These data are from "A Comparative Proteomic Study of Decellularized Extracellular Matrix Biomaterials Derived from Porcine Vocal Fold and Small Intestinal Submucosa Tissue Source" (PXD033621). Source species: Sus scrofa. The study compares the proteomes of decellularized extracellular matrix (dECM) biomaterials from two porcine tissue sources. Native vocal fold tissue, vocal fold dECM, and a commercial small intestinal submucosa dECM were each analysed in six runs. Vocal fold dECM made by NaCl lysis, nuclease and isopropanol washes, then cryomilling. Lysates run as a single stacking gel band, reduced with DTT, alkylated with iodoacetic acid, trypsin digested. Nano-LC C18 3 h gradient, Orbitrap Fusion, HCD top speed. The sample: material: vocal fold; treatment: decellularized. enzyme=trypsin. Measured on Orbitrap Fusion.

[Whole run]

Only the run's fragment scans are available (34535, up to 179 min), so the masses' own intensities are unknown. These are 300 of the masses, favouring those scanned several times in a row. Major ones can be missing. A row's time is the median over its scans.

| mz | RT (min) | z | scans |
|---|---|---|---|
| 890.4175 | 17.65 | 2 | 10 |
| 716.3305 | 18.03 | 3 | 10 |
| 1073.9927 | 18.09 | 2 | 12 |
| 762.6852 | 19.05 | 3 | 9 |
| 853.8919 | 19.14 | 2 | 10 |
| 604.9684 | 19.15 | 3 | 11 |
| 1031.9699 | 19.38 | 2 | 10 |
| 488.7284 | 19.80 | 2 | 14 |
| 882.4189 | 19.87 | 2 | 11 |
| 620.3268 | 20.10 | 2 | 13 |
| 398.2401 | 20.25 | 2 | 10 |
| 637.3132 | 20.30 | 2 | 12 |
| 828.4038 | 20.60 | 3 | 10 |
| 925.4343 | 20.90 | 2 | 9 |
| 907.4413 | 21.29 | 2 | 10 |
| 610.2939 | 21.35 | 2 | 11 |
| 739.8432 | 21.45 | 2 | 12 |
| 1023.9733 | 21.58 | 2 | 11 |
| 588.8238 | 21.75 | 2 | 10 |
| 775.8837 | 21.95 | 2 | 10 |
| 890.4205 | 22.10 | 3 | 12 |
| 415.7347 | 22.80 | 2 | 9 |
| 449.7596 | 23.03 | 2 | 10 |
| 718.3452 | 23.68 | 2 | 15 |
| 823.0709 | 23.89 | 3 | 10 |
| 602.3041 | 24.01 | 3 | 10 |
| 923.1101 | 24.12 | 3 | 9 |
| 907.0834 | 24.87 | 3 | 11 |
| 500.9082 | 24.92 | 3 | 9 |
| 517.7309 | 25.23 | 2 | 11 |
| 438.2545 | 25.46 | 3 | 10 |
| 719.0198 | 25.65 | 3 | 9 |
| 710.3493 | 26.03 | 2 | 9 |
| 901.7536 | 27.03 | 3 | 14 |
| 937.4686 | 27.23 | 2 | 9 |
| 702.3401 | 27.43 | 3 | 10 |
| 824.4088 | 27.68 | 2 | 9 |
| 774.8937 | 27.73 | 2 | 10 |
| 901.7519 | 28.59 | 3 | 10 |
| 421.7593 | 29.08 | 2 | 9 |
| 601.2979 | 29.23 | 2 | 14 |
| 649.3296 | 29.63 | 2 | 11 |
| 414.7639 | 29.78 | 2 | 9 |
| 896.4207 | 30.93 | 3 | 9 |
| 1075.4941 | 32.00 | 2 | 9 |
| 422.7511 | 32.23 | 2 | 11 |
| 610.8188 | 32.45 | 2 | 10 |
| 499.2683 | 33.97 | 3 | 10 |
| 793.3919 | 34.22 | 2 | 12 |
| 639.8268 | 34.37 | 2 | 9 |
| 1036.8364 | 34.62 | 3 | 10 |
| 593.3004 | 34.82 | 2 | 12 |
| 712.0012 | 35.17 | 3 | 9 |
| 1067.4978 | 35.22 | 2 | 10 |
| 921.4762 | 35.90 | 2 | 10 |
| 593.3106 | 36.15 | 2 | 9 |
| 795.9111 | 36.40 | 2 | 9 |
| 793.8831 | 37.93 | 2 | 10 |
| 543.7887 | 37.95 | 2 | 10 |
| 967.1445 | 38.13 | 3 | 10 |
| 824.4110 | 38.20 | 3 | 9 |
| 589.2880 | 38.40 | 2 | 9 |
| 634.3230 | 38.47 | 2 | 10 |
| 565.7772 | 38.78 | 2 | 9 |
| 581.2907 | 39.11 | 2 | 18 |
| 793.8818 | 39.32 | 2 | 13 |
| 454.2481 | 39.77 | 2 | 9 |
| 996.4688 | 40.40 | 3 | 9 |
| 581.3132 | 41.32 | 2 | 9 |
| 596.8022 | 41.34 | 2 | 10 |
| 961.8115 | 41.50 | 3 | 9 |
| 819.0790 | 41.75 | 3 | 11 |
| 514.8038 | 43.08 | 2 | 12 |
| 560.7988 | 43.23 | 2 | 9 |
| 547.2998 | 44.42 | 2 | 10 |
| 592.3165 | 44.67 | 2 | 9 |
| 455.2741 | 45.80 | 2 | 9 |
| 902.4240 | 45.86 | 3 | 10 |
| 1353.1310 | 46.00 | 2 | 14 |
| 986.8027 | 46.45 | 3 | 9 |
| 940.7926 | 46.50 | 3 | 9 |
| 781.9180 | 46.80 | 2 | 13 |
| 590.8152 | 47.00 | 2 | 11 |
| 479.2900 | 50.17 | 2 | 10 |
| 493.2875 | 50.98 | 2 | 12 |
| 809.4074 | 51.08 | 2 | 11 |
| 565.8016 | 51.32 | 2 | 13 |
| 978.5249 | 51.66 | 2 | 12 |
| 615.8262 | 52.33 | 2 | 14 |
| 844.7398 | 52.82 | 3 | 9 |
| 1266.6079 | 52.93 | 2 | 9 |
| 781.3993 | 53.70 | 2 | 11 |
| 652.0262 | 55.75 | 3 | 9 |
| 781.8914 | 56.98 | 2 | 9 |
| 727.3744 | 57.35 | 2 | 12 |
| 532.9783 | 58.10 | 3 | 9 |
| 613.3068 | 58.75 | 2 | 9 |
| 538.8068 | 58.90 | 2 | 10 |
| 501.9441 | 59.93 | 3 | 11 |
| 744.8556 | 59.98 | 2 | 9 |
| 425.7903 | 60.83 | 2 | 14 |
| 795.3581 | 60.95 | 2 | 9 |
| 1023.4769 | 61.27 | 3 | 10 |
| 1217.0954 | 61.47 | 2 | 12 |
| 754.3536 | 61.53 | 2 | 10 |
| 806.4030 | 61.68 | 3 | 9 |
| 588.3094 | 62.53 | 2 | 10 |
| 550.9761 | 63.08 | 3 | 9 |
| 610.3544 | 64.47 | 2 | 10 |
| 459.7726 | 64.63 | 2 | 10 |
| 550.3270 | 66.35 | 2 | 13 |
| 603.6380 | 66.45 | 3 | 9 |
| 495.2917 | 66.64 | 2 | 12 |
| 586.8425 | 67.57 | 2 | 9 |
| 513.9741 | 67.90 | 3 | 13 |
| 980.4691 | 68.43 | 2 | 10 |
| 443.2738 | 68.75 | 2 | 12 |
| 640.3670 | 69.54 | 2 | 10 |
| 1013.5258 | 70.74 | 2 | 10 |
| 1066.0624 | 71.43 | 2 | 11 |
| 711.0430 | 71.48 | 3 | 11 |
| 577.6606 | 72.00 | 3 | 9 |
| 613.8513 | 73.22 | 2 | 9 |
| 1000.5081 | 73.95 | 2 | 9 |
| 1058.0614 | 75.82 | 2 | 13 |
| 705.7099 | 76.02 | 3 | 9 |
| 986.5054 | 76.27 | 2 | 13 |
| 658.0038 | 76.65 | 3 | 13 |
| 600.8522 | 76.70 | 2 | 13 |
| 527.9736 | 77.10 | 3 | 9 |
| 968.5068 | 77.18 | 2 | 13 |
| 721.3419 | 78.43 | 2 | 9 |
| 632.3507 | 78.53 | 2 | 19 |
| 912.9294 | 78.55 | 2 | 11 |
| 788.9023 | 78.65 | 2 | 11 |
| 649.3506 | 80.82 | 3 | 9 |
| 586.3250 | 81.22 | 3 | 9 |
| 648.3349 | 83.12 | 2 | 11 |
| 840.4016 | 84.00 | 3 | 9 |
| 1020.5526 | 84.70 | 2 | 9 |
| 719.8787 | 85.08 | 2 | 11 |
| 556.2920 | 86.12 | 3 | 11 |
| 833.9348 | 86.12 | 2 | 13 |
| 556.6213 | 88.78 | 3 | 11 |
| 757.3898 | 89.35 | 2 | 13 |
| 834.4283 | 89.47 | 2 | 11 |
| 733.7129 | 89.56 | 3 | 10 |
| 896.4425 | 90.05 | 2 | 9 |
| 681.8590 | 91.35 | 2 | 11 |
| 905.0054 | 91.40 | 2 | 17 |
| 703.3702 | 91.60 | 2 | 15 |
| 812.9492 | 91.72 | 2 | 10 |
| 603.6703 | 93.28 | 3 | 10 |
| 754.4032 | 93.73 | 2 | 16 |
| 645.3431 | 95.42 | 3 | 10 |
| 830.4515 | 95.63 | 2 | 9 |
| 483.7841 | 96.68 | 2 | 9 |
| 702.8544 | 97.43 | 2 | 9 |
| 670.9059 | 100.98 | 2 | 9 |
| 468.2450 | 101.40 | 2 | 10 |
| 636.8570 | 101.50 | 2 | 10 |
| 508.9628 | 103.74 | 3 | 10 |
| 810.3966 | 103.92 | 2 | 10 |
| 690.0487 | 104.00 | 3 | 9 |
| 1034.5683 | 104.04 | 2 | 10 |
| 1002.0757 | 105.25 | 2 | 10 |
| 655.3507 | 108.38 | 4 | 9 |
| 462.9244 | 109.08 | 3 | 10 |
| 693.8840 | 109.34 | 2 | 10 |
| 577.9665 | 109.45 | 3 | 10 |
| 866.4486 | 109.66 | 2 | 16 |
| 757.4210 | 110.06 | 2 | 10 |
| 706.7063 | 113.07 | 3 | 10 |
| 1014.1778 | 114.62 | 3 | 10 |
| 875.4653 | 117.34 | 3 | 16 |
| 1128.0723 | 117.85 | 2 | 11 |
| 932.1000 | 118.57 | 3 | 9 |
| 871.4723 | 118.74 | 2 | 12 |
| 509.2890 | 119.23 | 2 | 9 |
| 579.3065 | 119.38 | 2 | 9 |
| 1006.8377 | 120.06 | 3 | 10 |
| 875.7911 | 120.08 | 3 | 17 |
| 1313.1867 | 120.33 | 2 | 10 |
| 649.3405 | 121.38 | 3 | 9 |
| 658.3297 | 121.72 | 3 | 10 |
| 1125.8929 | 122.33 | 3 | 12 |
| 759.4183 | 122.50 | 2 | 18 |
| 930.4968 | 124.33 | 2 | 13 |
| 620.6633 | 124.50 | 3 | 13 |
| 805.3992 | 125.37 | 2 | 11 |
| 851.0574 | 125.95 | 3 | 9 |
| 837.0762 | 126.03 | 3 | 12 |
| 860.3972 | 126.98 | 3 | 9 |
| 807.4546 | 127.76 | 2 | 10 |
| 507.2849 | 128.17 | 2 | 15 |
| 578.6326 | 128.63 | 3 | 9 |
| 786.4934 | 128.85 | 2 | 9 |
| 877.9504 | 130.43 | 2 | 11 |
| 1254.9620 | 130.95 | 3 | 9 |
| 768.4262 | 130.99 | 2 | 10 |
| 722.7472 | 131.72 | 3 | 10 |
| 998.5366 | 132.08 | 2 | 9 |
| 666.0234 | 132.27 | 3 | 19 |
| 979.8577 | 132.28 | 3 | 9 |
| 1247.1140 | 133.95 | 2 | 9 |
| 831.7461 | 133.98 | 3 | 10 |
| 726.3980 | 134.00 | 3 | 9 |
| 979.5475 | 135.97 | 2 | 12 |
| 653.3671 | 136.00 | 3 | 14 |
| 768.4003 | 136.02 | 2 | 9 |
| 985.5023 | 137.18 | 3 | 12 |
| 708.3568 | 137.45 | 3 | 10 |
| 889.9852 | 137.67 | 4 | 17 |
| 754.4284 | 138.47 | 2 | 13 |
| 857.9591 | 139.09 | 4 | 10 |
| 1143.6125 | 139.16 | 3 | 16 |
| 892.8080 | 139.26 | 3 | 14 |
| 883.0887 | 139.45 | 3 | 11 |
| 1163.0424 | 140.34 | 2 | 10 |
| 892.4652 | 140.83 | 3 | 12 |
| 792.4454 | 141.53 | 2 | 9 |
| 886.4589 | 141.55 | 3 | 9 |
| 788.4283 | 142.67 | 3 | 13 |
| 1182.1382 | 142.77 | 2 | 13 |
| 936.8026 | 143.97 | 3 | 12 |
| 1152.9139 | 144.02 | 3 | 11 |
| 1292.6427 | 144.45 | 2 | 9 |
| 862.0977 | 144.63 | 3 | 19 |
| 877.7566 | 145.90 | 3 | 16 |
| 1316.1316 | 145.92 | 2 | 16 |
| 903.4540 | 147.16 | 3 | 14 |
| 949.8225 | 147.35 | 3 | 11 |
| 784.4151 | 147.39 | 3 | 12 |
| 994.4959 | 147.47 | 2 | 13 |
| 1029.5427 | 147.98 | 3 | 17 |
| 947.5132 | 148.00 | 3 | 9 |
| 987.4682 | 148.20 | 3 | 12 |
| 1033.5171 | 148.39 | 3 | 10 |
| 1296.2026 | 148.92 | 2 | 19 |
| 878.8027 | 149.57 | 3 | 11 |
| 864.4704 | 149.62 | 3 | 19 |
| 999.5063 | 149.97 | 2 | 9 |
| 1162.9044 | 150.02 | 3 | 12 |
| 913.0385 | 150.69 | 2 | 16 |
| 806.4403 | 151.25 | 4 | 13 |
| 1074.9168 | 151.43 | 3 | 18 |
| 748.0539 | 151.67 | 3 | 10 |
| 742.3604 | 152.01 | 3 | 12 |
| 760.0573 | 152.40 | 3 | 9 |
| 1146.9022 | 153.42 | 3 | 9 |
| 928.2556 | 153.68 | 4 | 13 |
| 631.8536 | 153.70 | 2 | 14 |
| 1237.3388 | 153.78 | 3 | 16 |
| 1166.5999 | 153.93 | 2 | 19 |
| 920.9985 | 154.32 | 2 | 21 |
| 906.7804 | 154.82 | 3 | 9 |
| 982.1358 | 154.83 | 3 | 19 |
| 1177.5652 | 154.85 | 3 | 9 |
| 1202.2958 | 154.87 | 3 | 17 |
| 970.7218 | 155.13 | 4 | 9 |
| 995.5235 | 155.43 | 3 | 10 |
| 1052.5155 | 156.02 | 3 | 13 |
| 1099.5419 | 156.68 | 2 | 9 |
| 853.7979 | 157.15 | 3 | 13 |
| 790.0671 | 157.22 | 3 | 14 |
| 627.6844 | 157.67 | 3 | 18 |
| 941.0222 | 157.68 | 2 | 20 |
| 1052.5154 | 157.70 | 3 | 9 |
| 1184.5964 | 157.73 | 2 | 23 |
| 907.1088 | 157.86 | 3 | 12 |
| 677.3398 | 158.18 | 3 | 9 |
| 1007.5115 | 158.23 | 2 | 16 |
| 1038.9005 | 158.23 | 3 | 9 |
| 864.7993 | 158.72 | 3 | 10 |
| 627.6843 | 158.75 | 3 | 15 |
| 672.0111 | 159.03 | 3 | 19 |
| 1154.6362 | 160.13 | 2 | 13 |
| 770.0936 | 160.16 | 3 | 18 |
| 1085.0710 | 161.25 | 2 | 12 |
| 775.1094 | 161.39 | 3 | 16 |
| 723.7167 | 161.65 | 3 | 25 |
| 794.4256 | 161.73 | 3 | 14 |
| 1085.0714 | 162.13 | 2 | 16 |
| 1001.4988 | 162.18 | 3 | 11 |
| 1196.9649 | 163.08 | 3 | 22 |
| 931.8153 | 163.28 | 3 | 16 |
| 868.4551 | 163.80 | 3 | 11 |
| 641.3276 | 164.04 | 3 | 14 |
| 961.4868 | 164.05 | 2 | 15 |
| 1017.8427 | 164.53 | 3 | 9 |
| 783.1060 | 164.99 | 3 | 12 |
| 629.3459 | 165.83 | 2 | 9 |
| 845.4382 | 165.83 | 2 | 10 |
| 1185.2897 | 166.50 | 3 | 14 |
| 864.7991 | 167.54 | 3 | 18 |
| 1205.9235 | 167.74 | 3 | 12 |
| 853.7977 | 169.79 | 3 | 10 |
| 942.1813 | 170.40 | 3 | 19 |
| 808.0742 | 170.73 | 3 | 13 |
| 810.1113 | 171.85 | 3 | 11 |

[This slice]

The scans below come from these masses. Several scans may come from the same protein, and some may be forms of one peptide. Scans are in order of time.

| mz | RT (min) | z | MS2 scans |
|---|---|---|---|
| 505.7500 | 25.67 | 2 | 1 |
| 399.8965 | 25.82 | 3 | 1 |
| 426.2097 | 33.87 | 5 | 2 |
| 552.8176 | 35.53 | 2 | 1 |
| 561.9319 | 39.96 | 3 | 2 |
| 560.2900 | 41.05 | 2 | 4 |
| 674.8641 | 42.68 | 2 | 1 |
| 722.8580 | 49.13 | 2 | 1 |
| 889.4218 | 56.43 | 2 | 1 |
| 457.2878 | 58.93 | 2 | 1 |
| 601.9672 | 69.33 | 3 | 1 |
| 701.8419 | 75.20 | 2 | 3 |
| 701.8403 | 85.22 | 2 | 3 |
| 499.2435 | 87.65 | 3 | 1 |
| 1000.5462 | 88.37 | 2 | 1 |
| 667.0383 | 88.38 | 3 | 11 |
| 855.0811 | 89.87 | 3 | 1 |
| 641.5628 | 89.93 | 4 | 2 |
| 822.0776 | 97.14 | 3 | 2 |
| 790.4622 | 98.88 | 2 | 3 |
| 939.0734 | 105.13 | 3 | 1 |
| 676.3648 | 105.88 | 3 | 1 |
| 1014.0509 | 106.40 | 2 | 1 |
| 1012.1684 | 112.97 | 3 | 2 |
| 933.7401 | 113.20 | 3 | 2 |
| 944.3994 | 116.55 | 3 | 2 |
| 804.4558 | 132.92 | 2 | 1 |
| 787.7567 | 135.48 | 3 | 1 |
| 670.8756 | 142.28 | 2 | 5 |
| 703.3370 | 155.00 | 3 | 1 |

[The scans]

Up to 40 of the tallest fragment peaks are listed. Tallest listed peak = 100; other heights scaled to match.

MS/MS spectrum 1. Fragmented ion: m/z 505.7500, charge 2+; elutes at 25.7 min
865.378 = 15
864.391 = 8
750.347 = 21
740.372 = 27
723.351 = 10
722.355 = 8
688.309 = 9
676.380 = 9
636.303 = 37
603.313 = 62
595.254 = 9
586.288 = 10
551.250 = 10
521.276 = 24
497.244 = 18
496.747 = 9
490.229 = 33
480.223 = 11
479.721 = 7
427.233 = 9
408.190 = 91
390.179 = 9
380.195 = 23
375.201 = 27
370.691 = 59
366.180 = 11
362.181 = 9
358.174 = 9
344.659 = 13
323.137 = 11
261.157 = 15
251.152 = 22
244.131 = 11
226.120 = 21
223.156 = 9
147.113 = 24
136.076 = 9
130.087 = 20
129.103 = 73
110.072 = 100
Proposed sequence: [+27.9949]-ELHLDNNK
Reliability: 0.90
Next best: none
Fragment assignments:
mz,ion
110.072,imm H
129.103,y1-H2O
130.087,y1-NH3
147.113,y1
223.156,int LH-CO
244.131,y2-NH3
251.152,int LH
261.157,y2
358.174,y3-NH3
362.181,y6-NH3++
366.180,int HLD
370.691,y6++
375.201,y3
380.195,a3
390.179,b3-H2O
408.190,b3
427.233,y7++
480.223,int HLDN
490.229,y4
496.747,parent-H2O++
497.244,parent-NH3++
521.276,b4
586.288,y5-NH3
603.313,y5
636.303,b5
722.355,a6
723.351,y6-NH3
740.372,y6
750.347,b6
864.391,b7

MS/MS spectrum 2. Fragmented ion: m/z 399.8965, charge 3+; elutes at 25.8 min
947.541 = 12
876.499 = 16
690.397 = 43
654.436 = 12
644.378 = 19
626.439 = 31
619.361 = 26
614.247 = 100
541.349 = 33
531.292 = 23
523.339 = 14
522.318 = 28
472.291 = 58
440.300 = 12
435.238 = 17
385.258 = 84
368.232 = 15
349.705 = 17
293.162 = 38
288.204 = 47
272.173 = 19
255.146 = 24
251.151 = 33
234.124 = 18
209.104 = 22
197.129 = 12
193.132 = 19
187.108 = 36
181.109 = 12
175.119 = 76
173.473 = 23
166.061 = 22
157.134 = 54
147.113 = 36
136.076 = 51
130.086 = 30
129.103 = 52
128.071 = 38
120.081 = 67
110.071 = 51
Proposed sequence: IHAK[+58.0055]AFSPLR
Reliability: 0.75
Next best: none
Fragment assignments:
mz,ion
110.071,imm H
120.081,imm F
175.119,y1
181.109,int HA-CO
193.132,y3++
209.104,int HA
251.151,b2
288.204,y2
368.232,y3-NH3
385.258,y3
472.291,y4
619.361,y5
690.397,y6
876.499,y7
947.541,y8

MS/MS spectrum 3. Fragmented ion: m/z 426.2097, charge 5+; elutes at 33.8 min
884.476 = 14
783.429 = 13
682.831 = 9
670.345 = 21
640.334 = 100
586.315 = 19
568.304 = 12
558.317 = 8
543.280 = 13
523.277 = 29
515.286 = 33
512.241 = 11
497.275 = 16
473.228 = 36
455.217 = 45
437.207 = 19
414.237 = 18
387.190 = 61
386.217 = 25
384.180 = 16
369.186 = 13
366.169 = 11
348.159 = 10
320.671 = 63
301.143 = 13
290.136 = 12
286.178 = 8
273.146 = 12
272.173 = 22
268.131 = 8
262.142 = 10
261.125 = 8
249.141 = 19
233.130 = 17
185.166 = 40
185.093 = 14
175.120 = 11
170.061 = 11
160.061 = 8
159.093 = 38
Proposed sequence: TKPYSWGDGNHTLFHNPR
Reliability: 0.90
Next best: none
Fragment assignments:
mz,ion
159.093,imm W
175.120,y1
262.142,y4++
272.173,y2
348.159,int PYS
369.186,y3-NH3
386.217,y3
523.277,y4
670.345,y5
682.831,y12++
783.429,y6
884.476,y7

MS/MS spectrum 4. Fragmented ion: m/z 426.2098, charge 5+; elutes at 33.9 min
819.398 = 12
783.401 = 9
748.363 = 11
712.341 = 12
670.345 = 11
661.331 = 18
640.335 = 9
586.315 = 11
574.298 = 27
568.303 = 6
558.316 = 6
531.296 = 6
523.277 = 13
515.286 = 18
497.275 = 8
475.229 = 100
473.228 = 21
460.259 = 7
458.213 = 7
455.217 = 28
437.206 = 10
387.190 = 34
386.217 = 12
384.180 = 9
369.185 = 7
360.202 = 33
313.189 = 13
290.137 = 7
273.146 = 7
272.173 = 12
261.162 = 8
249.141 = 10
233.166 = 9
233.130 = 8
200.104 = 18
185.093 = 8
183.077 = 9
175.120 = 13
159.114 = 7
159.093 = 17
The same precursor as scan 3 and at about the same time. The peaks in common include scan 3's y1, y2, y3, y4 and y5.
Proposed sequence: TKPYSWGDGNHTLFHNPR
Reliability: 0.90
Next best: none
Fragment assignments:
mz,ion
159.093,imm W
175.120,y1
272.173,y2
386.217,y3
523.277,y4
670.345,y5
Likely also present: AQIFASSVDNAR (3+, m/z 426.89): b2 200.104, b3 313.189, y3 360.202, b4 460.259, y4 475.229, b5 531.296, y5 574.298, y6 661.331, y7 748.363, y8 819.398

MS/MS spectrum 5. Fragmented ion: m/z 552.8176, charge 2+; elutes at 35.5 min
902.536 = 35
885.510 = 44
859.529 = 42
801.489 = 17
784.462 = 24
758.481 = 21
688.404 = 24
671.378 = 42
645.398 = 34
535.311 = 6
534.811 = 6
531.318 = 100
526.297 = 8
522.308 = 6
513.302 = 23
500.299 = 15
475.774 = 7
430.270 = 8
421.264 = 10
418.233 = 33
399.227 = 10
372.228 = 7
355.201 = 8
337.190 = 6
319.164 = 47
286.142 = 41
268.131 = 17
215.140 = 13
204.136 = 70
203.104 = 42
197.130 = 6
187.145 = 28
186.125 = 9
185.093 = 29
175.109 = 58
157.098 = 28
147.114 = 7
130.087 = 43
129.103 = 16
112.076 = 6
Proposed sequence: no reliable match

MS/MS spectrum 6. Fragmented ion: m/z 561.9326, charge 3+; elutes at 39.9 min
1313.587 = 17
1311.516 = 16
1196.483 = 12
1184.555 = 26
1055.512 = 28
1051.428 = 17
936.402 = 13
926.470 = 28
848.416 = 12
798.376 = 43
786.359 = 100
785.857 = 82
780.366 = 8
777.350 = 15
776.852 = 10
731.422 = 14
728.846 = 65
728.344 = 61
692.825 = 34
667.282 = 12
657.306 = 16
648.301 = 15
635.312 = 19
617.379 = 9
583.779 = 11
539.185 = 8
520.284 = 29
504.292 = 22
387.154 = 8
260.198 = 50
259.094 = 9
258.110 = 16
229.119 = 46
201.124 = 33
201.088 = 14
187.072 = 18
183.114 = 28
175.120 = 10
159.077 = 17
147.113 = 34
Proposed sequence: IDAAEEEKYDMEIK
Reliability: 0.99
Next best: none
Fragment assignments:
mz,ion
147.113,y1
159.077,int DA-CO
187.072,int DA
201.088,int AE
201.124,a2
229.119,b2
258.110,int DAA
259.094,int EE
260.198,y2
387.154,int DAAE
520.284,y4
539.185,int YDME
583.779,y9-H2O++
635.312,y5
648.301,y10-H2O++
657.306,y10++
692.825,y11++
728.344,y12++
728.846,y12++ iso1
776.852,y13-H2O++
777.350,y13-NH3++
780.366,y6-H2O
785.857,y13++
786.359,y13++ iso1
798.376,y6
926.470,y7
1055.512,y8
1184.555,y9
1313.587,y10

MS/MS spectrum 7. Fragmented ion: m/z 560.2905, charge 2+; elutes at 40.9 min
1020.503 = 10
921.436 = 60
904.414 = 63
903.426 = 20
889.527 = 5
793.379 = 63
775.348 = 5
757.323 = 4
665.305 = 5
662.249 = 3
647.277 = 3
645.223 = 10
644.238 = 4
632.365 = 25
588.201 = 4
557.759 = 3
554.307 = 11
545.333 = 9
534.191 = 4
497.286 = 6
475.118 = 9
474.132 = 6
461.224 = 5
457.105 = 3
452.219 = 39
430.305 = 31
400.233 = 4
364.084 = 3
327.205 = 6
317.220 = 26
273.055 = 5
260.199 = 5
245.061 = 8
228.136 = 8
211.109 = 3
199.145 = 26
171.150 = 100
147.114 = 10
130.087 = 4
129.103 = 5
Proposed sequence: VVQC[+58.0055]SDLGLK
Reliability: 0.99
Next best: none
Fragment assignments:
mz,ion
129.103,y1-H2O
130.087,y1-NH3
147.114,y1
171.150,a2
199.145,b2
228.136,int VQ
260.199,y2
317.220,y3
327.205,b3
364.084,int C[+58.0055]SD
430.305,y4
452.219,y8-H2O++
461.224,y8++
545.333,y5
632.365,y6
793.379,y7
903.426,y8-H2O
904.414,y8-NH3
921.436,y8
1020.503,y9

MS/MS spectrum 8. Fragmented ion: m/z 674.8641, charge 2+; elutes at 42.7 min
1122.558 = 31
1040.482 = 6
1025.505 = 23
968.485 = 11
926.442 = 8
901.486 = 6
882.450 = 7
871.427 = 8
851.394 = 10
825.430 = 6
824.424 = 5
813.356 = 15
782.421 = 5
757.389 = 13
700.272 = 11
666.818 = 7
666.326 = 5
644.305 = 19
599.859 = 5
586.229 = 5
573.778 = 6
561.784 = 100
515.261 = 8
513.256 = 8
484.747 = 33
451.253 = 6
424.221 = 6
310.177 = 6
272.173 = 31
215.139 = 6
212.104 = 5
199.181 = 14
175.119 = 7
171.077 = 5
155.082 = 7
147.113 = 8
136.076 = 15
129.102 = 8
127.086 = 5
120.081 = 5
Proposed sequence: IIPGPNLENEPR
Reliability: 0.99
Next best: none
Fragment assignments:
mz,ion
127.086,int PG-CO
155.082,int PG
175.119,y1
199.181,a2
212.104,int PN
272.173,y2
484.747,y8++
513.256,y9++
515.261,y4
561.784,y10++
644.305,y5
757.389,y6
871.427,y7
968.485,y8
1025.505,y9
1122.558,y10

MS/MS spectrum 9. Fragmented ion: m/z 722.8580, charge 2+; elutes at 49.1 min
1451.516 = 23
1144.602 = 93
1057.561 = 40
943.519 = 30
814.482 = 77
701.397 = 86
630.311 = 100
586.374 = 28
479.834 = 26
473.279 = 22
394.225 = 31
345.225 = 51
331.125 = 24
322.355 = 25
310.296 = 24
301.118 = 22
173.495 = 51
Proposed sequence: NGESNELDLQGIR
Reliability: 0.99
Next best: none
Fragment assignments:
mz,ion
301.118,b3
331.125,int ESN
345.225,y3
473.279,y4
586.374,y5
701.397,y6
814.482,y7
943.519,y8
1057.561,y9
1144.602,y10

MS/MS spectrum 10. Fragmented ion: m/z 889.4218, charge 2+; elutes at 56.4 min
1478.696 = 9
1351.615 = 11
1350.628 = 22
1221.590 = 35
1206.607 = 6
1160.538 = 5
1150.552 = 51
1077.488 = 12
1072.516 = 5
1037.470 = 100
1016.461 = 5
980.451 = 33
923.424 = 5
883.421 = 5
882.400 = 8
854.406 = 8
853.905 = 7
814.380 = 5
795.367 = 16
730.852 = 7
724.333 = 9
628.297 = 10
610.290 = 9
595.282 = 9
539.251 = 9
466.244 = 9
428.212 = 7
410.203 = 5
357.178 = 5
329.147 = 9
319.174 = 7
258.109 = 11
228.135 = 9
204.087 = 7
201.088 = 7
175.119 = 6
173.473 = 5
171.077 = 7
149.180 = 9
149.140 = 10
Proposed sequence: EAVQEALGGQAEEFSGR
Reliability: 0.99
Next best: none
Fragment assignments:
mz,ion
175.119,y1
201.088,b2
228.135,int VQ
258.109,int QE
319.174,y3
329.147,int QEA
357.178,int VQE
410.203,b4-H2O
428.212,b4
466.244,y4
539.251,b5-H2O
595.282,y5
610.290,b6-H2O
628.297,b6
724.333,y6
730.852,y14-H2O++
795.367,y7
923.424,y8
980.451,y9
1037.470,y10
1150.552,y11
1221.590,y12
1350.628,y13
1478.696,y14

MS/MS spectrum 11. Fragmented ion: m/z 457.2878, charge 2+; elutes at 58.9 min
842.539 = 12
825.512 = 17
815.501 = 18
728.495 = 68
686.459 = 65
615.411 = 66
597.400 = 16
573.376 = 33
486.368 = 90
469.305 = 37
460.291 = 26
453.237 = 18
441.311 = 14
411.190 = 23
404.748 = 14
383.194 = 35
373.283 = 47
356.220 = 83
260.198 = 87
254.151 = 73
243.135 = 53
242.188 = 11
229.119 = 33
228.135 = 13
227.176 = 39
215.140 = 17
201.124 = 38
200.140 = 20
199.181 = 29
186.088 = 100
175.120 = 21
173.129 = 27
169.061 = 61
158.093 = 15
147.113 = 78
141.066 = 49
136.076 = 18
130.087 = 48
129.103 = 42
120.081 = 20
Proposed sequence: ANLEILIK
Reliability: 0.99
Next best: none
Fragment assignments:
mz,ion
129.103,y1-H2O
130.087,y1-NH3
147.113,y1
158.093,a2
169.061,b2-NH3
186.088,b2
199.181,int IL-CO
200.140,int NL-CO
215.140,int LE-CO
227.176,int IL
228.135,int NL
242.188,y2-H2O
243.135,int LE
260.198,y2
356.220,int LEI
373.283,y3
411.190,b4-NH3
469.305,int LEIL
486.368,y4
597.400,y5-H2O
615.411,y5
728.495,y6
825.512,y7-NH3
842.539,y7

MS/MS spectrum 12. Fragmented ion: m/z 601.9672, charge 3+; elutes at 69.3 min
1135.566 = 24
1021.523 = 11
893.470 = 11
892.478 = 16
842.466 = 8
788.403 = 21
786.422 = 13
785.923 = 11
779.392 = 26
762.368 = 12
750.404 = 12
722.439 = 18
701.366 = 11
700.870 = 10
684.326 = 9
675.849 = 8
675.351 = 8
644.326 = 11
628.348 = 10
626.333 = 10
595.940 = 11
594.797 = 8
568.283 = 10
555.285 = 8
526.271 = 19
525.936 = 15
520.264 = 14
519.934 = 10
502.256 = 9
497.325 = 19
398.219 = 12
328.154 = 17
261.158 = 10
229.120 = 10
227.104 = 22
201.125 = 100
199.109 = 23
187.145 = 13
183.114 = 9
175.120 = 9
Proposed sequence: DLPETLNELH[+15.9949]LDHNK
Reliability: 0.75
Next best: none
Fragment assignments:
mz,ion
199.109,int PE-CO
201.125,a2
227.104,int PE
229.120,b2
261.158,y2
328.154,int PET
398.219,y3
502.256,y8-H2O++
525.936,y13+++
526.271,y13+++ iso1
555.285,int PETLN
568.283,y9++
626.333,y5
675.351,y11++
675.849,y11++ iso1
684.326,int PETLNE
762.368,y6-NH3
779.392,y6
788.403,y13++
892.478,y7
1021.523,y8
1135.566,y9

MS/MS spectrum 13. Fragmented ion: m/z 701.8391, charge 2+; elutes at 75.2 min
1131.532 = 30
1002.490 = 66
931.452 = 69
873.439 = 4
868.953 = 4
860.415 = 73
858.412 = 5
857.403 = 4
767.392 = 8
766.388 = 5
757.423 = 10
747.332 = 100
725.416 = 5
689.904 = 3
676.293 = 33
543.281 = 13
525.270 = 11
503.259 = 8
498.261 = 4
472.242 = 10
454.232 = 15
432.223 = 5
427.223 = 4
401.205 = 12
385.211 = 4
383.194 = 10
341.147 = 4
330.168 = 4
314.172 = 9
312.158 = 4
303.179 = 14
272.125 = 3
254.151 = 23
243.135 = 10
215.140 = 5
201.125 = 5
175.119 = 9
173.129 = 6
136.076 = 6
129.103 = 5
Proposed sequence: ASLET[+27.9949]AIADAEQR
Reliability: 0.90
Next best: none
Fragment assignments:
mz,ion
175.119,y1
254.151,b3-H2O
303.179,y2
312.158,int SLE-H2O
314.172,int T[+27.9949]AI
330.168,int SLE
383.194,b4-H2O
385.211,int T[+27.9949]AIA
401.205,b4
432.223,y3
503.259,y4
767.392,b8-H2O
873.439,y8
1002.490,y9
1131.532,y10

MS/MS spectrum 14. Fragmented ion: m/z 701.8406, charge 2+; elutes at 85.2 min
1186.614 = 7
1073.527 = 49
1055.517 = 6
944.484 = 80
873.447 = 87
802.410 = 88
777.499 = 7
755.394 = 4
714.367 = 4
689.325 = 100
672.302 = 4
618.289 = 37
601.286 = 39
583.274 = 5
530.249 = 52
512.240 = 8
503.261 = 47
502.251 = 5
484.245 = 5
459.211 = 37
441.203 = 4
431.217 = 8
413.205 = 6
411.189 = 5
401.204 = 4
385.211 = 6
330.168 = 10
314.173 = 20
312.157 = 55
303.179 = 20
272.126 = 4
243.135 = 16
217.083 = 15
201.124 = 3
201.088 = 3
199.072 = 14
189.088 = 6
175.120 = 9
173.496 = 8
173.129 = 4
The same precursor as scan 13, but 10 min later. A modification may sit on another residue here, which would move the fragments between the two sites. Shared peaks include that scan's y1, y2, y4 and y8.
Proposed sequence: [+27.9949]-ASLETAIADAEQR
Reliability: 0.60
Next best: ASLET[+27.9949]AIADAEQR (prob. 0.15); AS[+27.9949]LETAIADAEQR (prob. 0.05)
The site of the modification is ambiguous.
Fragment assignments (first sequence):
mz,ion
173.129,int SL-CO
175.120,y1
201.088,int AE
201.124,int SL
243.135,int LE
303.179,y2
312.157,int SLE-H2O
330.168,int SLE
411.189,b4-H2O
431.217,int SLET
502.251,a5
503.261,y4
512.240,b5-H2O
530.249,b5
583.274,b6-H2O
601.286,b6
618.289,y5
672.302,y6-NH3
689.325,y6
714.367,b7
802.410,y7
873.447,y8

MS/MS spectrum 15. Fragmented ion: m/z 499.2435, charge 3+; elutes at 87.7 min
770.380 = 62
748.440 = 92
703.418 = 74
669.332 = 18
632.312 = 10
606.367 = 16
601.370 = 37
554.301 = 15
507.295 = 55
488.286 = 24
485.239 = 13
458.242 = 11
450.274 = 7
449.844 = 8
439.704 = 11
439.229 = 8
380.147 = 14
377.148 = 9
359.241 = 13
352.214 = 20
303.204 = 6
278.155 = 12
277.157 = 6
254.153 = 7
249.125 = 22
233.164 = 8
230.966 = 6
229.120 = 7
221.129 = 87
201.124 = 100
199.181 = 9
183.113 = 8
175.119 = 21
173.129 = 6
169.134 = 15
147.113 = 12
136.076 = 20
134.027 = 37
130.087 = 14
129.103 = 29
Proposed sequence: VGVNDFC[+58.0055]PVGFGVK
Reliability: 0.90
Next best: none
Fragment assignments:
mz,ion
129.103,a2
130.087,y1-NH3
147.113,y1
254.153,y5++
303.204,y3
352.214,y7++
377.148,int NDF
450.274,y4
458.242,int PVGFG
485.239,b5
507.295,y5
606.367,y6
632.312,b6
703.418,y7

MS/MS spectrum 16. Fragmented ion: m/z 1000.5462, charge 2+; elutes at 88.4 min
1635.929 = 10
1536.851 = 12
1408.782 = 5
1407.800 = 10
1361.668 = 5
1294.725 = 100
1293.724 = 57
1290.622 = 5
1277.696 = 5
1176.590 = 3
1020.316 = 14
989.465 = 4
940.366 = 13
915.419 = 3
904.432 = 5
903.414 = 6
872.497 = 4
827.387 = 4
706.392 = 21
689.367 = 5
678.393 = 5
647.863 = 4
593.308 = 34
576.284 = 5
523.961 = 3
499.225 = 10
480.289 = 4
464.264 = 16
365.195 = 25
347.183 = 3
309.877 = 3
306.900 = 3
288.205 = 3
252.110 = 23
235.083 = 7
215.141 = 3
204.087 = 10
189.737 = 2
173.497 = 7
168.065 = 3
Proposed sequence: NHLVEIPPN[+0.9840]LPSSLAELR
Reliability: 0.80
Next best: none
Fragment assignments:
mz,ion
235.083,b2-NH3
252.110,b2
288.205,y2
347.183,b3-H2O
365.195,b3
464.264,b4
576.284,b5-NH3
593.308,b5
647.863,y12++
678.393,a6
689.367,b6-NH3
706.392,b6
872.497,y8
1277.696,y12-NH3
1294.725,y12
1407.800,y13
1536.851,y14
1635.929,y15

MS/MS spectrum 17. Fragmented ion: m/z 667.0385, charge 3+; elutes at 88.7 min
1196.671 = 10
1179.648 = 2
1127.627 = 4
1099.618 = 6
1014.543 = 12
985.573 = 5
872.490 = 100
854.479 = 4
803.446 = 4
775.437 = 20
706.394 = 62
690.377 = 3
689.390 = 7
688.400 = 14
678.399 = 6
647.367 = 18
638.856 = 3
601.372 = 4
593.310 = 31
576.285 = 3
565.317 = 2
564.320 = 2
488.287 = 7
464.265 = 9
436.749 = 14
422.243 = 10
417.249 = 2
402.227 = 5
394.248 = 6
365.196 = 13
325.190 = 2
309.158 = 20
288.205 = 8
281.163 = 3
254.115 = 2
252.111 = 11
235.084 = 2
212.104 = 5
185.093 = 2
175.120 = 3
Proposed sequence: NHLVEIPPNLPSSLAELR
Reliability: 0.99
Next best: none
Fragment assignments:
mz,ion
175.120,y1
185.093,int PS
212.104,int PN
235.084,b2-NH3
252.111,b2
288.205,y2
309.158,int PPN
325.190,int PNL
365.196,b3
402.227,b7++
417.249,y3
422.243,int IPPN
436.749,y8++
464.265,b4
488.287,y4
564.320,b10++
565.317,a5
576.285,b5-NH3
593.310,b5
601.372,y5
638.856,y12-NH3++
647.367,y12++
678.399,a6
688.400,y6
706.394,b6
775.437,y7
803.446,b7
854.479,y8-H2O
872.490,y8
985.573,y9
1014.543,b9
1099.618,y10
1127.627,b10
1179.648,y11-NH3
1196.671,y11

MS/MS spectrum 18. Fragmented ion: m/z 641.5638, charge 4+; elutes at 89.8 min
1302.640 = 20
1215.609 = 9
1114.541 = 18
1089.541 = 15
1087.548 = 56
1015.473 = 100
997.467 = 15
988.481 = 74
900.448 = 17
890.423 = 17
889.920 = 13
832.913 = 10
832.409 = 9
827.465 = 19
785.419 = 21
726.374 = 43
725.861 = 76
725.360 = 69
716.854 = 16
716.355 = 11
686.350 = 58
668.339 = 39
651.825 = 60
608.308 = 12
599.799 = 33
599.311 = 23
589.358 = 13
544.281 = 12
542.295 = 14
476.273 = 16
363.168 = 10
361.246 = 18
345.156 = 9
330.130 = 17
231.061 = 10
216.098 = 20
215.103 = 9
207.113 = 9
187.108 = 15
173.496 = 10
Proposed sequence: KVNAEGSVDDVFSQVC[+58.0055]THLDTLK
Reliability: 0.99
Next best: none
Fragment assignments:
mz,ion
187.108,int SV
215.103,int VD
216.098,int SQ
231.061,int DD
330.130,int VDD
345.156,int FSQ-H2O
361.246,y3
363.168,int FSQ
476.273,y4
542.295,b5
544.281,y9++
589.358,y5
599.311,b6
599.799,y10-NH3++
608.308,y10++
651.825,y11++
668.339,b7-H2O
686.350,b7
716.355,y12-H2O++
716.854,y12-H2O++ iso1
725.360,y12++
725.861,y12++ iso1
785.419,b8
827.465,y7
832.409,y14++
832.913,y14++ iso1
889.920,y15++
890.423,y15++ iso1
900.448,b9
988.481,y8
997.467,b10-H2O
1015.473,b10
1087.548,y9
1114.541,b11
1215.609,y10
1302.640,y11

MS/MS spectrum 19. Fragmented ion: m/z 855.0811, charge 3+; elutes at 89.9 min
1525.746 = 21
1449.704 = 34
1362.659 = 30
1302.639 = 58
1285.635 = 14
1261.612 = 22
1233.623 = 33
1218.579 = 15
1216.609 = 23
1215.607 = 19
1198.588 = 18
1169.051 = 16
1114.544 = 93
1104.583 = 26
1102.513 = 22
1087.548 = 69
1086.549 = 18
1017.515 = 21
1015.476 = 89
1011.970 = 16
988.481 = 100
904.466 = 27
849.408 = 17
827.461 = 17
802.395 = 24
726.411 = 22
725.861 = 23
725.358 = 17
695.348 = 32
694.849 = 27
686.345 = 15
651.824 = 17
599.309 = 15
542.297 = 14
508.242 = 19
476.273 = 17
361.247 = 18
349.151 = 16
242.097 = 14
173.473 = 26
The same neutral mass as scan 18, in a different charge state and at about the same time. The peaks in common include scan 18's y4, y7, y8, y9, y10, y11, y11++ and y12++.
Proposed sequence: KVNAEGSVDDVFSQVC[+58.0055]THLDTLK
Reliability: 0.99
Next best: none
Fragment assignments:
mz,ion
361.247,y3
476.273,y4
508.242,b10++
542.297,b5
599.309,b6
651.824,y11++
686.345,b7
725.358,y12++
725.861,y12++ iso1
726.411,y6
827.461,y7
849.408,parent-NH3+++
988.481,y8
1015.476,b10
1086.549,a11
1087.548,y9
1102.513,y20-H2O++
1114.544,b11
1198.588,y10-NH3
1215.607,y10
1216.609,y10 iso1
1261.612,b12
1285.635,y11-NH3
1302.639,y11
1449.704,y12

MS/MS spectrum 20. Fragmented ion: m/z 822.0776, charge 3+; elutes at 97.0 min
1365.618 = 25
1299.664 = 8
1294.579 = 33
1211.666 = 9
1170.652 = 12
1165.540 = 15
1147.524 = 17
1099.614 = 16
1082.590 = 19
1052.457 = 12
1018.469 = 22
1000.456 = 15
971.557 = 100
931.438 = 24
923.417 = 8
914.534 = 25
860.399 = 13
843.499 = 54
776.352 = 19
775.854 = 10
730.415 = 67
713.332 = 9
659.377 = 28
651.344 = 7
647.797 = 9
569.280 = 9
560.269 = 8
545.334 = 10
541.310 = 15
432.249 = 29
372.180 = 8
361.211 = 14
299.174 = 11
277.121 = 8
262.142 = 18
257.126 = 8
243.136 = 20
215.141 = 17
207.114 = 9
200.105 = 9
Proposed sequence: LEEFGHFASFEAQGALANIAVDK
Reliability: 0.99
Next best: none
Fragment assignments:
mz,ion
200.105,int AQ
215.141,a2
243.136,b2
257.126,int AQG
262.142,y2
277.121,int EF
299.174,int LAN
361.211,y3
372.180,b3
432.249,y4
541.310,y11-H2O++
545.334,y5
647.797,b11++
659.377,y6
713.332,b6
730.415,y7
775.854,b14++
843.499,y8
860.399,b7
914.534,y9
931.438,b8
971.557,y10
1000.456,b9-H2O
1018.469,b9
1082.590,y11-NH3
1099.614,y11
1147.524,b10-H2O
1165.540,b10
1170.652,y12
1294.579,b11
1365.618,b12

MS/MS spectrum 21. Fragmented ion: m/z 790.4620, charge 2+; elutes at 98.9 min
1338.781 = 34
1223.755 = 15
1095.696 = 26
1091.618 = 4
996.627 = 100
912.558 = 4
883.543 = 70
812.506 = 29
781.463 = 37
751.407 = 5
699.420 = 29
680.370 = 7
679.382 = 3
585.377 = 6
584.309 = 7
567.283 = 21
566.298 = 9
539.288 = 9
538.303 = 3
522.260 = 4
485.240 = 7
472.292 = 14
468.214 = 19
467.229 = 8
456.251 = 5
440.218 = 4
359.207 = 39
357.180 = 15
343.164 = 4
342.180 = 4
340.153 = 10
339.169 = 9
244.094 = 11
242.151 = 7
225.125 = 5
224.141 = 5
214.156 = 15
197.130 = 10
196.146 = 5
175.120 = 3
Proposed sequence: QLDQVIAINLLPSR
Reliability: 0.99
Next best: none
Fragment assignments:
mz,ion
175.120,y1
214.156,a2
224.141,b2-H2O
225.125,b2-NH3
242.151,b2
244.094,int DQ
339.169,b3-H2O
340.153,b3-NH3
342.180,y3-NH3
343.164,int DQV
357.180,b3
359.207,y3
456.251,int LDQV
467.229,b4-H2O
468.214,b4-NH3
472.292,y4
485.240,b4
566.298,b5-H2O
567.283,b5-NH3
584.309,b5
585.377,y5
679.382,b6-H2O
680.370,b6-NH3
699.420,y6
751.407,b7-NH3
781.463,parent-H2O++
812.506,y7
883.543,y8
996.627,y9
1091.618,b10-NH3
1095.696,y10
1223.755,y11
1338.781,y12

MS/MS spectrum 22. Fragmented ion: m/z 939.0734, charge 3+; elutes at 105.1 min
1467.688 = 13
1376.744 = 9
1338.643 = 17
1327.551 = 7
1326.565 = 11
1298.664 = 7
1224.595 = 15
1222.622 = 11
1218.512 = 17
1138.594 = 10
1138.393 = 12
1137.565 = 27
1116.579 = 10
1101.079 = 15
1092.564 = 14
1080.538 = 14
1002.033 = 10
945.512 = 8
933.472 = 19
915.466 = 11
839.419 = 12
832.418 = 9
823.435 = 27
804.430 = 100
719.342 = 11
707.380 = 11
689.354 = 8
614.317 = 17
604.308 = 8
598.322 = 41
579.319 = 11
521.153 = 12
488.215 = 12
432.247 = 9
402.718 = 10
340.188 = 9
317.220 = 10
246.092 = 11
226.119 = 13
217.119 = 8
Proposed sequence: NMNC[+58.0055]IEM[+15.9949]GGNPLENSGFEPGAFDGLK
Reliability: 0.99
Next best: none
Fragment assignments:
mz,ion
226.119,int PGA
246.092,b2
317.220,y3
340.188,int PLE
402.718,y8++
432.247,y4
488.215,int PGAFD
521.153,b4
579.319,y5
707.380,y7
804.430,y8
839.419,y16++
915.466,y9-H2O
933.472,y9
1080.538,y10
1137.565,y11
1138.393,b10
1224.595,y12
1338.643,y13
1467.688,y14

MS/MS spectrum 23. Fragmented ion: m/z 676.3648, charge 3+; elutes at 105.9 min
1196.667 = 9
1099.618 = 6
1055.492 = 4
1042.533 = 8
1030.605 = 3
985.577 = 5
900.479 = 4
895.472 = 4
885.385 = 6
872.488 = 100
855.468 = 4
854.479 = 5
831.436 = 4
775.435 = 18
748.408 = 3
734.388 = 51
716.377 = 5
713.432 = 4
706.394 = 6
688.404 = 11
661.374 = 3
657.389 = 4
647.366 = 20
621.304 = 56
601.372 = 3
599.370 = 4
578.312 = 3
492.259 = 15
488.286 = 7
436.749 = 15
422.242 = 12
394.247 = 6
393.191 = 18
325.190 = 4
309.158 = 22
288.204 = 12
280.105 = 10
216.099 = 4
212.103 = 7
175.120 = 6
Against scan 17, the neutral mass is about 27.98 Da heavier. Shared peaks include that scan's y6, y7, y8, y8++, y9, y10, y11 and y12++. Shifted by that mass, divided by the ion's charge: scan 17's b5 to 621.304, b6 to 734.388, b7 to 831.436, b9 to 1042.533, b10++ to 578.312.
Proposed sequence: [+27.9949]-NHLVEIPPNLPSSLAELR
Reliability: 0.90
Next best: none
Fragment assignments:
mz,ion
175.120,y1
212.103,int PN
280.105,b2
288.204,y2
309.158,int PPN
325.190,int PNL
393.191,b3
422.242,int IPPN
436.749,y8++
488.286,y4
492.259,b4
578.312,b10++
601.372,y5
621.304,b5
647.366,y12++
688.404,y6
706.394,a6
716.377,b6-H2O
734.388,b6
775.435,y7
831.436,b7
854.479,y8-H2O
855.468,y8-NH3
872.488,y8
985.577,y9
1042.533,b9
1099.618,y10
1196.667,y11

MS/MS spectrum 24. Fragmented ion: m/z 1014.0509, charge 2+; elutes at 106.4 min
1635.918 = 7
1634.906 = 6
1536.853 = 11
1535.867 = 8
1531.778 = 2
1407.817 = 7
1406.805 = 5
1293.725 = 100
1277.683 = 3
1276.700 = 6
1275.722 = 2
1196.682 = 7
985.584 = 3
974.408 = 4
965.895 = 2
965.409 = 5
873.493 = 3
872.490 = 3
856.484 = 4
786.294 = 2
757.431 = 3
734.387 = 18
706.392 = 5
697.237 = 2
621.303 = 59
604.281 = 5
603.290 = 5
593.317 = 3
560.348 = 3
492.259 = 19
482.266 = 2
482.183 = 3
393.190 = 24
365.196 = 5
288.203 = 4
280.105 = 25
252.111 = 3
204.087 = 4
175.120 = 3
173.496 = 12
Same neutral mass as scan 23, at another charge. Recurring here: that scan's b4, b5, b6, y1, y2, y8, y9 and y11.
Proposed sequence: [+27.9949]-NHLVEIPPNLPSSLAELR
Reliability: 0.90
Next best: none
Fragment assignments:
mz,ion
175.120,y1
252.111,a2
280.105,b2
288.203,y2
365.196,a3
393.190,b3
492.259,b4
603.290,b5-H2O
604.281,b5-NH3
621.303,b5
706.392,a6
734.387,b6
757.431,y7-H2O
872.490,y8
985.584,y9
1196.682,y11
1275.722,y12-H2O
1276.700,y12-NH3
1293.725,y12
1406.805,y13
1407.817,y13 iso1
1535.867,y14
1634.906,y15
1635.918,y15 iso1

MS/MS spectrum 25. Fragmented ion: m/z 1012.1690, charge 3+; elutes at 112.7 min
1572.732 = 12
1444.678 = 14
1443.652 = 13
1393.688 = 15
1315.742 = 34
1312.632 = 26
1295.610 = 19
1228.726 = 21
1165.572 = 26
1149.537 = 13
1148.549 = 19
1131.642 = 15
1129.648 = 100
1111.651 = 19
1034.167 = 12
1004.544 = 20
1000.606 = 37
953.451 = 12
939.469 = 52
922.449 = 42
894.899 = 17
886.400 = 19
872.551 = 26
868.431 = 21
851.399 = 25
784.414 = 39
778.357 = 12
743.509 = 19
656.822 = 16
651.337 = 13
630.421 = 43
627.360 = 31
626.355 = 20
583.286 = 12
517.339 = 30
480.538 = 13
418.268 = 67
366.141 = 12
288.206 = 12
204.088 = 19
Proposed sequence: QFAAIHAEAPEFMEM[+15.9949]SVEQEILVTGIK
Reliability: 0.80
Next best: QFAAIHAEAPEFM[+15.9949]EMSVEQEILVTGIK (prob. 0.20)
The site of the modification is ambiguous.
Fragment assignments (first sequence):
mz,ion
418.268,y4
517.339,y5
583.286,b11++
630.421,y6
651.337,b6-NH3
656.822,b12++
743.509,y7
778.357,b14-NH3++
851.399,b8-NH3
868.431,b8
872.551,y8
894.899,b16-H2O++
922.449,b9-NH3
939.469,b9
1000.606,y9
1111.651,y10-H2O
1129.648,y10
1148.549,y20++
1165.572,b11
1228.726,y11
1295.610,b12-NH3
1312.632,b12
1315.742,y12
1443.652,b13
1444.678,b26++
1572.732,b14

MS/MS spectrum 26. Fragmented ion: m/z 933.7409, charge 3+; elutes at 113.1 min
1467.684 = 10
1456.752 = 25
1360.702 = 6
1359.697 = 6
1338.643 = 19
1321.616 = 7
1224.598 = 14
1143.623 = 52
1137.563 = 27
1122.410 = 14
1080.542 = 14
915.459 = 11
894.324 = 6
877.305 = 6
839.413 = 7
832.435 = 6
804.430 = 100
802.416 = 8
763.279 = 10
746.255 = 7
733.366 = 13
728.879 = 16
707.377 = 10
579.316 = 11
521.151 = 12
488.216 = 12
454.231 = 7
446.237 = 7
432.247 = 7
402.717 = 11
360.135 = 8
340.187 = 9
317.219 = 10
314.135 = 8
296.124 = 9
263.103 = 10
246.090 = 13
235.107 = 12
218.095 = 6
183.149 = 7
Compared with scan 22, the neutral mass is about 16.00 Da lighter. Recurring here: scan 22's y8, y8++, y10, y11, y12, y13, y14 and y16++. Shifted by that mass: scan 22's b10 to 1122.410.
Proposed sequence: NMNC[+58.0055]IEMGGNPLENSGFEPGAFDGLK
Reliability: 0.99
Next best: none
Fragment assignments:
mz,ion
218.095,a2
246.090,b2
317.219,y3
340.187,int PLE
360.135,b3
402.717,y8++
432.247,y4
454.231,int NPLE
488.216,int PGAFD
521.151,b4
579.316,y5
707.377,y7
746.255,b6-NH3
763.279,b6
804.430,y8
839.413,y16++
894.324,b7
915.459,y9-H2O
1080.542,y10
1122.410,b10
1137.563,y11
1224.598,y12
1321.616,y13-NH3
1338.643,y13
1467.684,y14
Likely also present: DFFPSEPLTVTWSPSR (2+, m/z 933.46): b2 263.103, y4 446.237, y6 733.366, y7 832.435, y10 1143.623, y12 1359.697, y13 1456.752

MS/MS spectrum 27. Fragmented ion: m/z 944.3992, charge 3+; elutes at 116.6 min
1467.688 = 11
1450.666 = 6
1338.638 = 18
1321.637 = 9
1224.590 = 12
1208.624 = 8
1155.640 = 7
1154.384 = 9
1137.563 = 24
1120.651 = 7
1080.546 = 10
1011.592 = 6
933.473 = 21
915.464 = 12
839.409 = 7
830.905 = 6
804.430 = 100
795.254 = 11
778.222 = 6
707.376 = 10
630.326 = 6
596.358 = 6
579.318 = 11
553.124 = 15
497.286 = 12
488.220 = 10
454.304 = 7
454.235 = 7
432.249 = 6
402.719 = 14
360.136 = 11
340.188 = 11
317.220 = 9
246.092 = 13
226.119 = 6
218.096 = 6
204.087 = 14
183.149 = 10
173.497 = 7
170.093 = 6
Compared with scan 22, this peptide measures about 15.98 Da heavier. Recurring here: that scan's y8++, y9, y10, y11, y12, y13, y14 and y16++. Shifted by that mass: that scan's b10 to 1154.384.
Proposed sequence: NM[+15.9949]NC[+58.0055]IEM[+15.9949]GGNPLENSGFEPGAFDGLK
Reliability: 0.90
Next best: none
Fragment assignments:
mz,ion
226.119,int PGA
317.220,y3
340.188,int PLE
402.719,y8++
432.249,y4
454.235,int NPLE
488.220,int PGAFD
579.318,y5
707.376,y7
804.430,y8
830.905,y16-NH3++
839.409,y16++
915.464,y9-H2O
933.473,y9
1080.546,y10
1137.563,y11
1154.384,b10
1224.590,y12
1338.638,y13
1450.666,y14-NH3
1467.688,y14

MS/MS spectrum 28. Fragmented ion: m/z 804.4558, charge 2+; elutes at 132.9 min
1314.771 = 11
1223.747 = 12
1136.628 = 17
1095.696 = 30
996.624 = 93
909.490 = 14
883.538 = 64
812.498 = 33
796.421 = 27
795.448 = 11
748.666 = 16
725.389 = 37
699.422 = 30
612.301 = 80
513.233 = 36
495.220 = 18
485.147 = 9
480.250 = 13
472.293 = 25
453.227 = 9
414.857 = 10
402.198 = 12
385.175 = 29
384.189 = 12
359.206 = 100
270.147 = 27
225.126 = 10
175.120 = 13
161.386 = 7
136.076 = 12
Relative to scan 21, this peptide measures about 27.99 Da heavier. Recurring here: that scan's y3, y4, y6, y7, y8, y9, y10 and y11. Shifted by that mass: scan 21's b3 to 385.175, b4 to 513.233, b5 to 612.301.
Proposed sequence: [+27.9949]-QLDQVIAINLLPSR
Reliability: 0.90
Next best: none
Fragment assignments:
mz,ion
175.120,y1
270.147,b2
359.206,y3
385.175,b3
472.293,y4
495.220,b4-H2O
513.233,b4
612.301,b5
699.422,y6
725.389,b6
795.448,parent-H2O++
796.421,b7
812.498,y7
883.538,y8
909.490,b8
996.624,y9
1095.696,y10
1136.628,b10
1223.747,y11

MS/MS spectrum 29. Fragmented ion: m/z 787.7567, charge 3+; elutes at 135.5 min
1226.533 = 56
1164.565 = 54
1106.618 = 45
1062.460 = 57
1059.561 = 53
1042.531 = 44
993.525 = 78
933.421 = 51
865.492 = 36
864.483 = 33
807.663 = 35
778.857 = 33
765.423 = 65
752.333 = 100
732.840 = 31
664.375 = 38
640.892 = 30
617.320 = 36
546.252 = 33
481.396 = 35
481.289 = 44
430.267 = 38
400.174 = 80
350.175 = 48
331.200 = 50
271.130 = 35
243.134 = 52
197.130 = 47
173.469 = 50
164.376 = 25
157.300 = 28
Proposed sequence: LVDMLSETGLPVIEVTSFVSPK
Reliability: 0.90
Next best: none
Fragment assignments:
mz,ion
331.200,y3
430.267,y4
664.375,y6
765.423,y7
864.483,y8
865.492,y8 iso1
993.525,y9
1059.561,b10
1106.618,y10

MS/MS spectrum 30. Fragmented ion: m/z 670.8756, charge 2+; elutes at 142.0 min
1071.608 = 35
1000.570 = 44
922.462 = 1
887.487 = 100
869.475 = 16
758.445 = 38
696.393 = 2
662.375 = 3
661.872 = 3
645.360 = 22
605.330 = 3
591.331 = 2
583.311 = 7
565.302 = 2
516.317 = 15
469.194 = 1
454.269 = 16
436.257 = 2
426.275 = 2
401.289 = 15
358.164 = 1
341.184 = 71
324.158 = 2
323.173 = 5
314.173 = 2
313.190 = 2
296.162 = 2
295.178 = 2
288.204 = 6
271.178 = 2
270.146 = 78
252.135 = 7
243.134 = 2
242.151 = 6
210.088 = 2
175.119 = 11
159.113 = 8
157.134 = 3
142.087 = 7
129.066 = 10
Proposed sequence: [+27.9949]-IQAIELEDLLR
Reliability: 0.85
Next best: none
Fragment assignments:
mz,ion
142.087,b1
175.119,y1
242.151,a2
243.134,int IE
252.135,b2-H2O
270.146,b2
271.178,y2-NH3
288.204,y2
296.162,int AIE-H2O
313.190,a3
314.173,int AIE
323.173,b3-H2O
324.158,b3-NH3
341.184,b3
358.164,int LED
401.289,y3
426.275,a4
436.257,b4-H2O
454.269,b4
516.317,y4
565.302,b5-H2O
583.311,b5
591.331,y10-H2O++
645.360,y5
661.872,parent-H2O++
662.375,parent-H2O++ iso1
696.393,b6
758.445,y6
869.475,y7-H2O
887.487,y7
922.462,b8-H2O
1000.570,y8
1071.608,y9

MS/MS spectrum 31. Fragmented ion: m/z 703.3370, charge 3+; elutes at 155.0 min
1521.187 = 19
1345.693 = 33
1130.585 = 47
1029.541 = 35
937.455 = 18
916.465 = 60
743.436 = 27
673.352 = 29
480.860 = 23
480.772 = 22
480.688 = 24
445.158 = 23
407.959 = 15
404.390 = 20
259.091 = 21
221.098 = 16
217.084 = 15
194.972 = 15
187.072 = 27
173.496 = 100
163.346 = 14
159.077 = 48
Proposed sequence: unknown

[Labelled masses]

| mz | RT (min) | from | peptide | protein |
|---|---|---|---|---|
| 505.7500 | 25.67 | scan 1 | [+27.9949]-ELHLDNNK | Biglycan (A0A480XDR9) |
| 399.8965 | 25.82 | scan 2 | IHAK[+58.0055]AFSPLR (uncertain) | Biglycan (A0A480XDR9), if the peptide is right |
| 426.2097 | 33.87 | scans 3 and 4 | TKPYSWGDGNHTLFHNPR | COX6A2 |
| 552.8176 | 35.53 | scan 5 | unlabelled | - |
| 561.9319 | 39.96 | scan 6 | IDAAEEEKYDMEIK | TNNI2 |
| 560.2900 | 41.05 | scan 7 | VVQC[+58.0055]SDLGLK | Biglycan (A0A480XDR9) |
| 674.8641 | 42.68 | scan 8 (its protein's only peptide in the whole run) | IIPGPNLENEPR | GOLM2 (rests on one peptide) |
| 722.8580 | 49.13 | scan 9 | NGESNELDLQGIR | CNPY2 |
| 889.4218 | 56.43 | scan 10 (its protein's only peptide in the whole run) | EAVQEALGGQAEEFSGR | Cytochrome P450 (A0A8D1IK22) (rests on one peptide) |
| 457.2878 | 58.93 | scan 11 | ANLEILIK | SLA-DRA |
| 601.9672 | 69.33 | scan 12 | DLPETLNELH[+15.9949]LDHNK (uncertain) | Biglycan (A0A480XDR9), if the peptide is right |
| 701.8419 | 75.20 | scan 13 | ASLET[+27.9949]AIADAEQR | - |
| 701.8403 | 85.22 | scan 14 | [+27.9949]-ASLETAIADAEQR (site uncertain) | - |
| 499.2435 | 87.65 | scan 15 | VGVNDFC[+58.0055]PVGFGVK | Biglycan (A0A480XDR9) |
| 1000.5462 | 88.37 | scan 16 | NHLVEIPPN[+0.9840]LPSSLAELR (uncertain) | Biglycan (A0A480XDR9), if the peptide is right |
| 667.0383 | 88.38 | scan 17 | NHLVEIPPNLPSSLAELR | Biglycan (A0A480XDR9) |
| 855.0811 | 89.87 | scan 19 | KVNAEGSVDDVFSQVC[+58.0055]THLDTLK | AK1 |
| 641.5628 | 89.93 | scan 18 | KVNAEGSVDDVFSQVC[+58.0055]THLDTLK | AK1 |
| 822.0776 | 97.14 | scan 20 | LEEFGHFASFEAQGALANIAVDK | SLA-DRA |
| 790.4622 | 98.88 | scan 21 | QLDQVIAINLLPSR | Fibrinogen alpha chain (A0A8D1JIP8) |
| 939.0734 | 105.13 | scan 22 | NMNC[+58.0055]IEM[+15.9949]GGNPLENSGFEPGAFDGLK | Biglycan (A0A480XDR9) |
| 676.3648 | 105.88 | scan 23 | [+27.9949]-NHLVEIPPNLPSSLAELR | Biglycan (A0A480XDR9) |
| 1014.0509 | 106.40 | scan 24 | [+27.9949]-NHLVEIPPNLPSSLAELR | Biglycan (A0A480XDR9) |
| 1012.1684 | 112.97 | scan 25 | QFAAIHAEAPEFMEM[+15.9949]SVEQEILVTGIK (site uncertain) | ATP5F1B |
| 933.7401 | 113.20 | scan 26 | NMNC[+58.0055]IEMGGNPLENSGFEPGAFDGLK | Biglycan (A0A480XDR9) |
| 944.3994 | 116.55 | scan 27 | NM[+15.9949]NC[+58.0055]IEM[+15.9949]GGNPLENSGFEPGAFDGLK | Biglycan (A0A480XDR9) |
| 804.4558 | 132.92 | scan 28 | [+27.9949]-QLDQVIAINLLPSR | Fibrinogen alpha chain (A0A8D1JIP8) |
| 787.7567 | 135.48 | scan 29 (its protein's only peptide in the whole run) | LVDMLSETGLPVIEVTSFVSPK | HMGCL (rests on one peptide) |
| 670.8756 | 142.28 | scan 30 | [+27.9949]-IQAIELEDLLR | Biglycan (A0A480XDR9) |
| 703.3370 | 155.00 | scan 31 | unlabelled | - |

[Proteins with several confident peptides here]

- Scans 1, 7, 15, 17, 22, 23, 24, 26, 27 and 30: 6 peptides of Biglycan (A0A480XDR9). These scans cover residues 141-150, 216-233, 252-277, 309-319, 349-356 and 383-396 of its 436 residues. Scans 2, 12 and 16 may belong here too.
- Scans 11 and 20: 2 peptides of MHC class II DR-alpha (SLA-DRA, A0A8D0W4U7). These scans cover residues 68-98 of its 269 residues.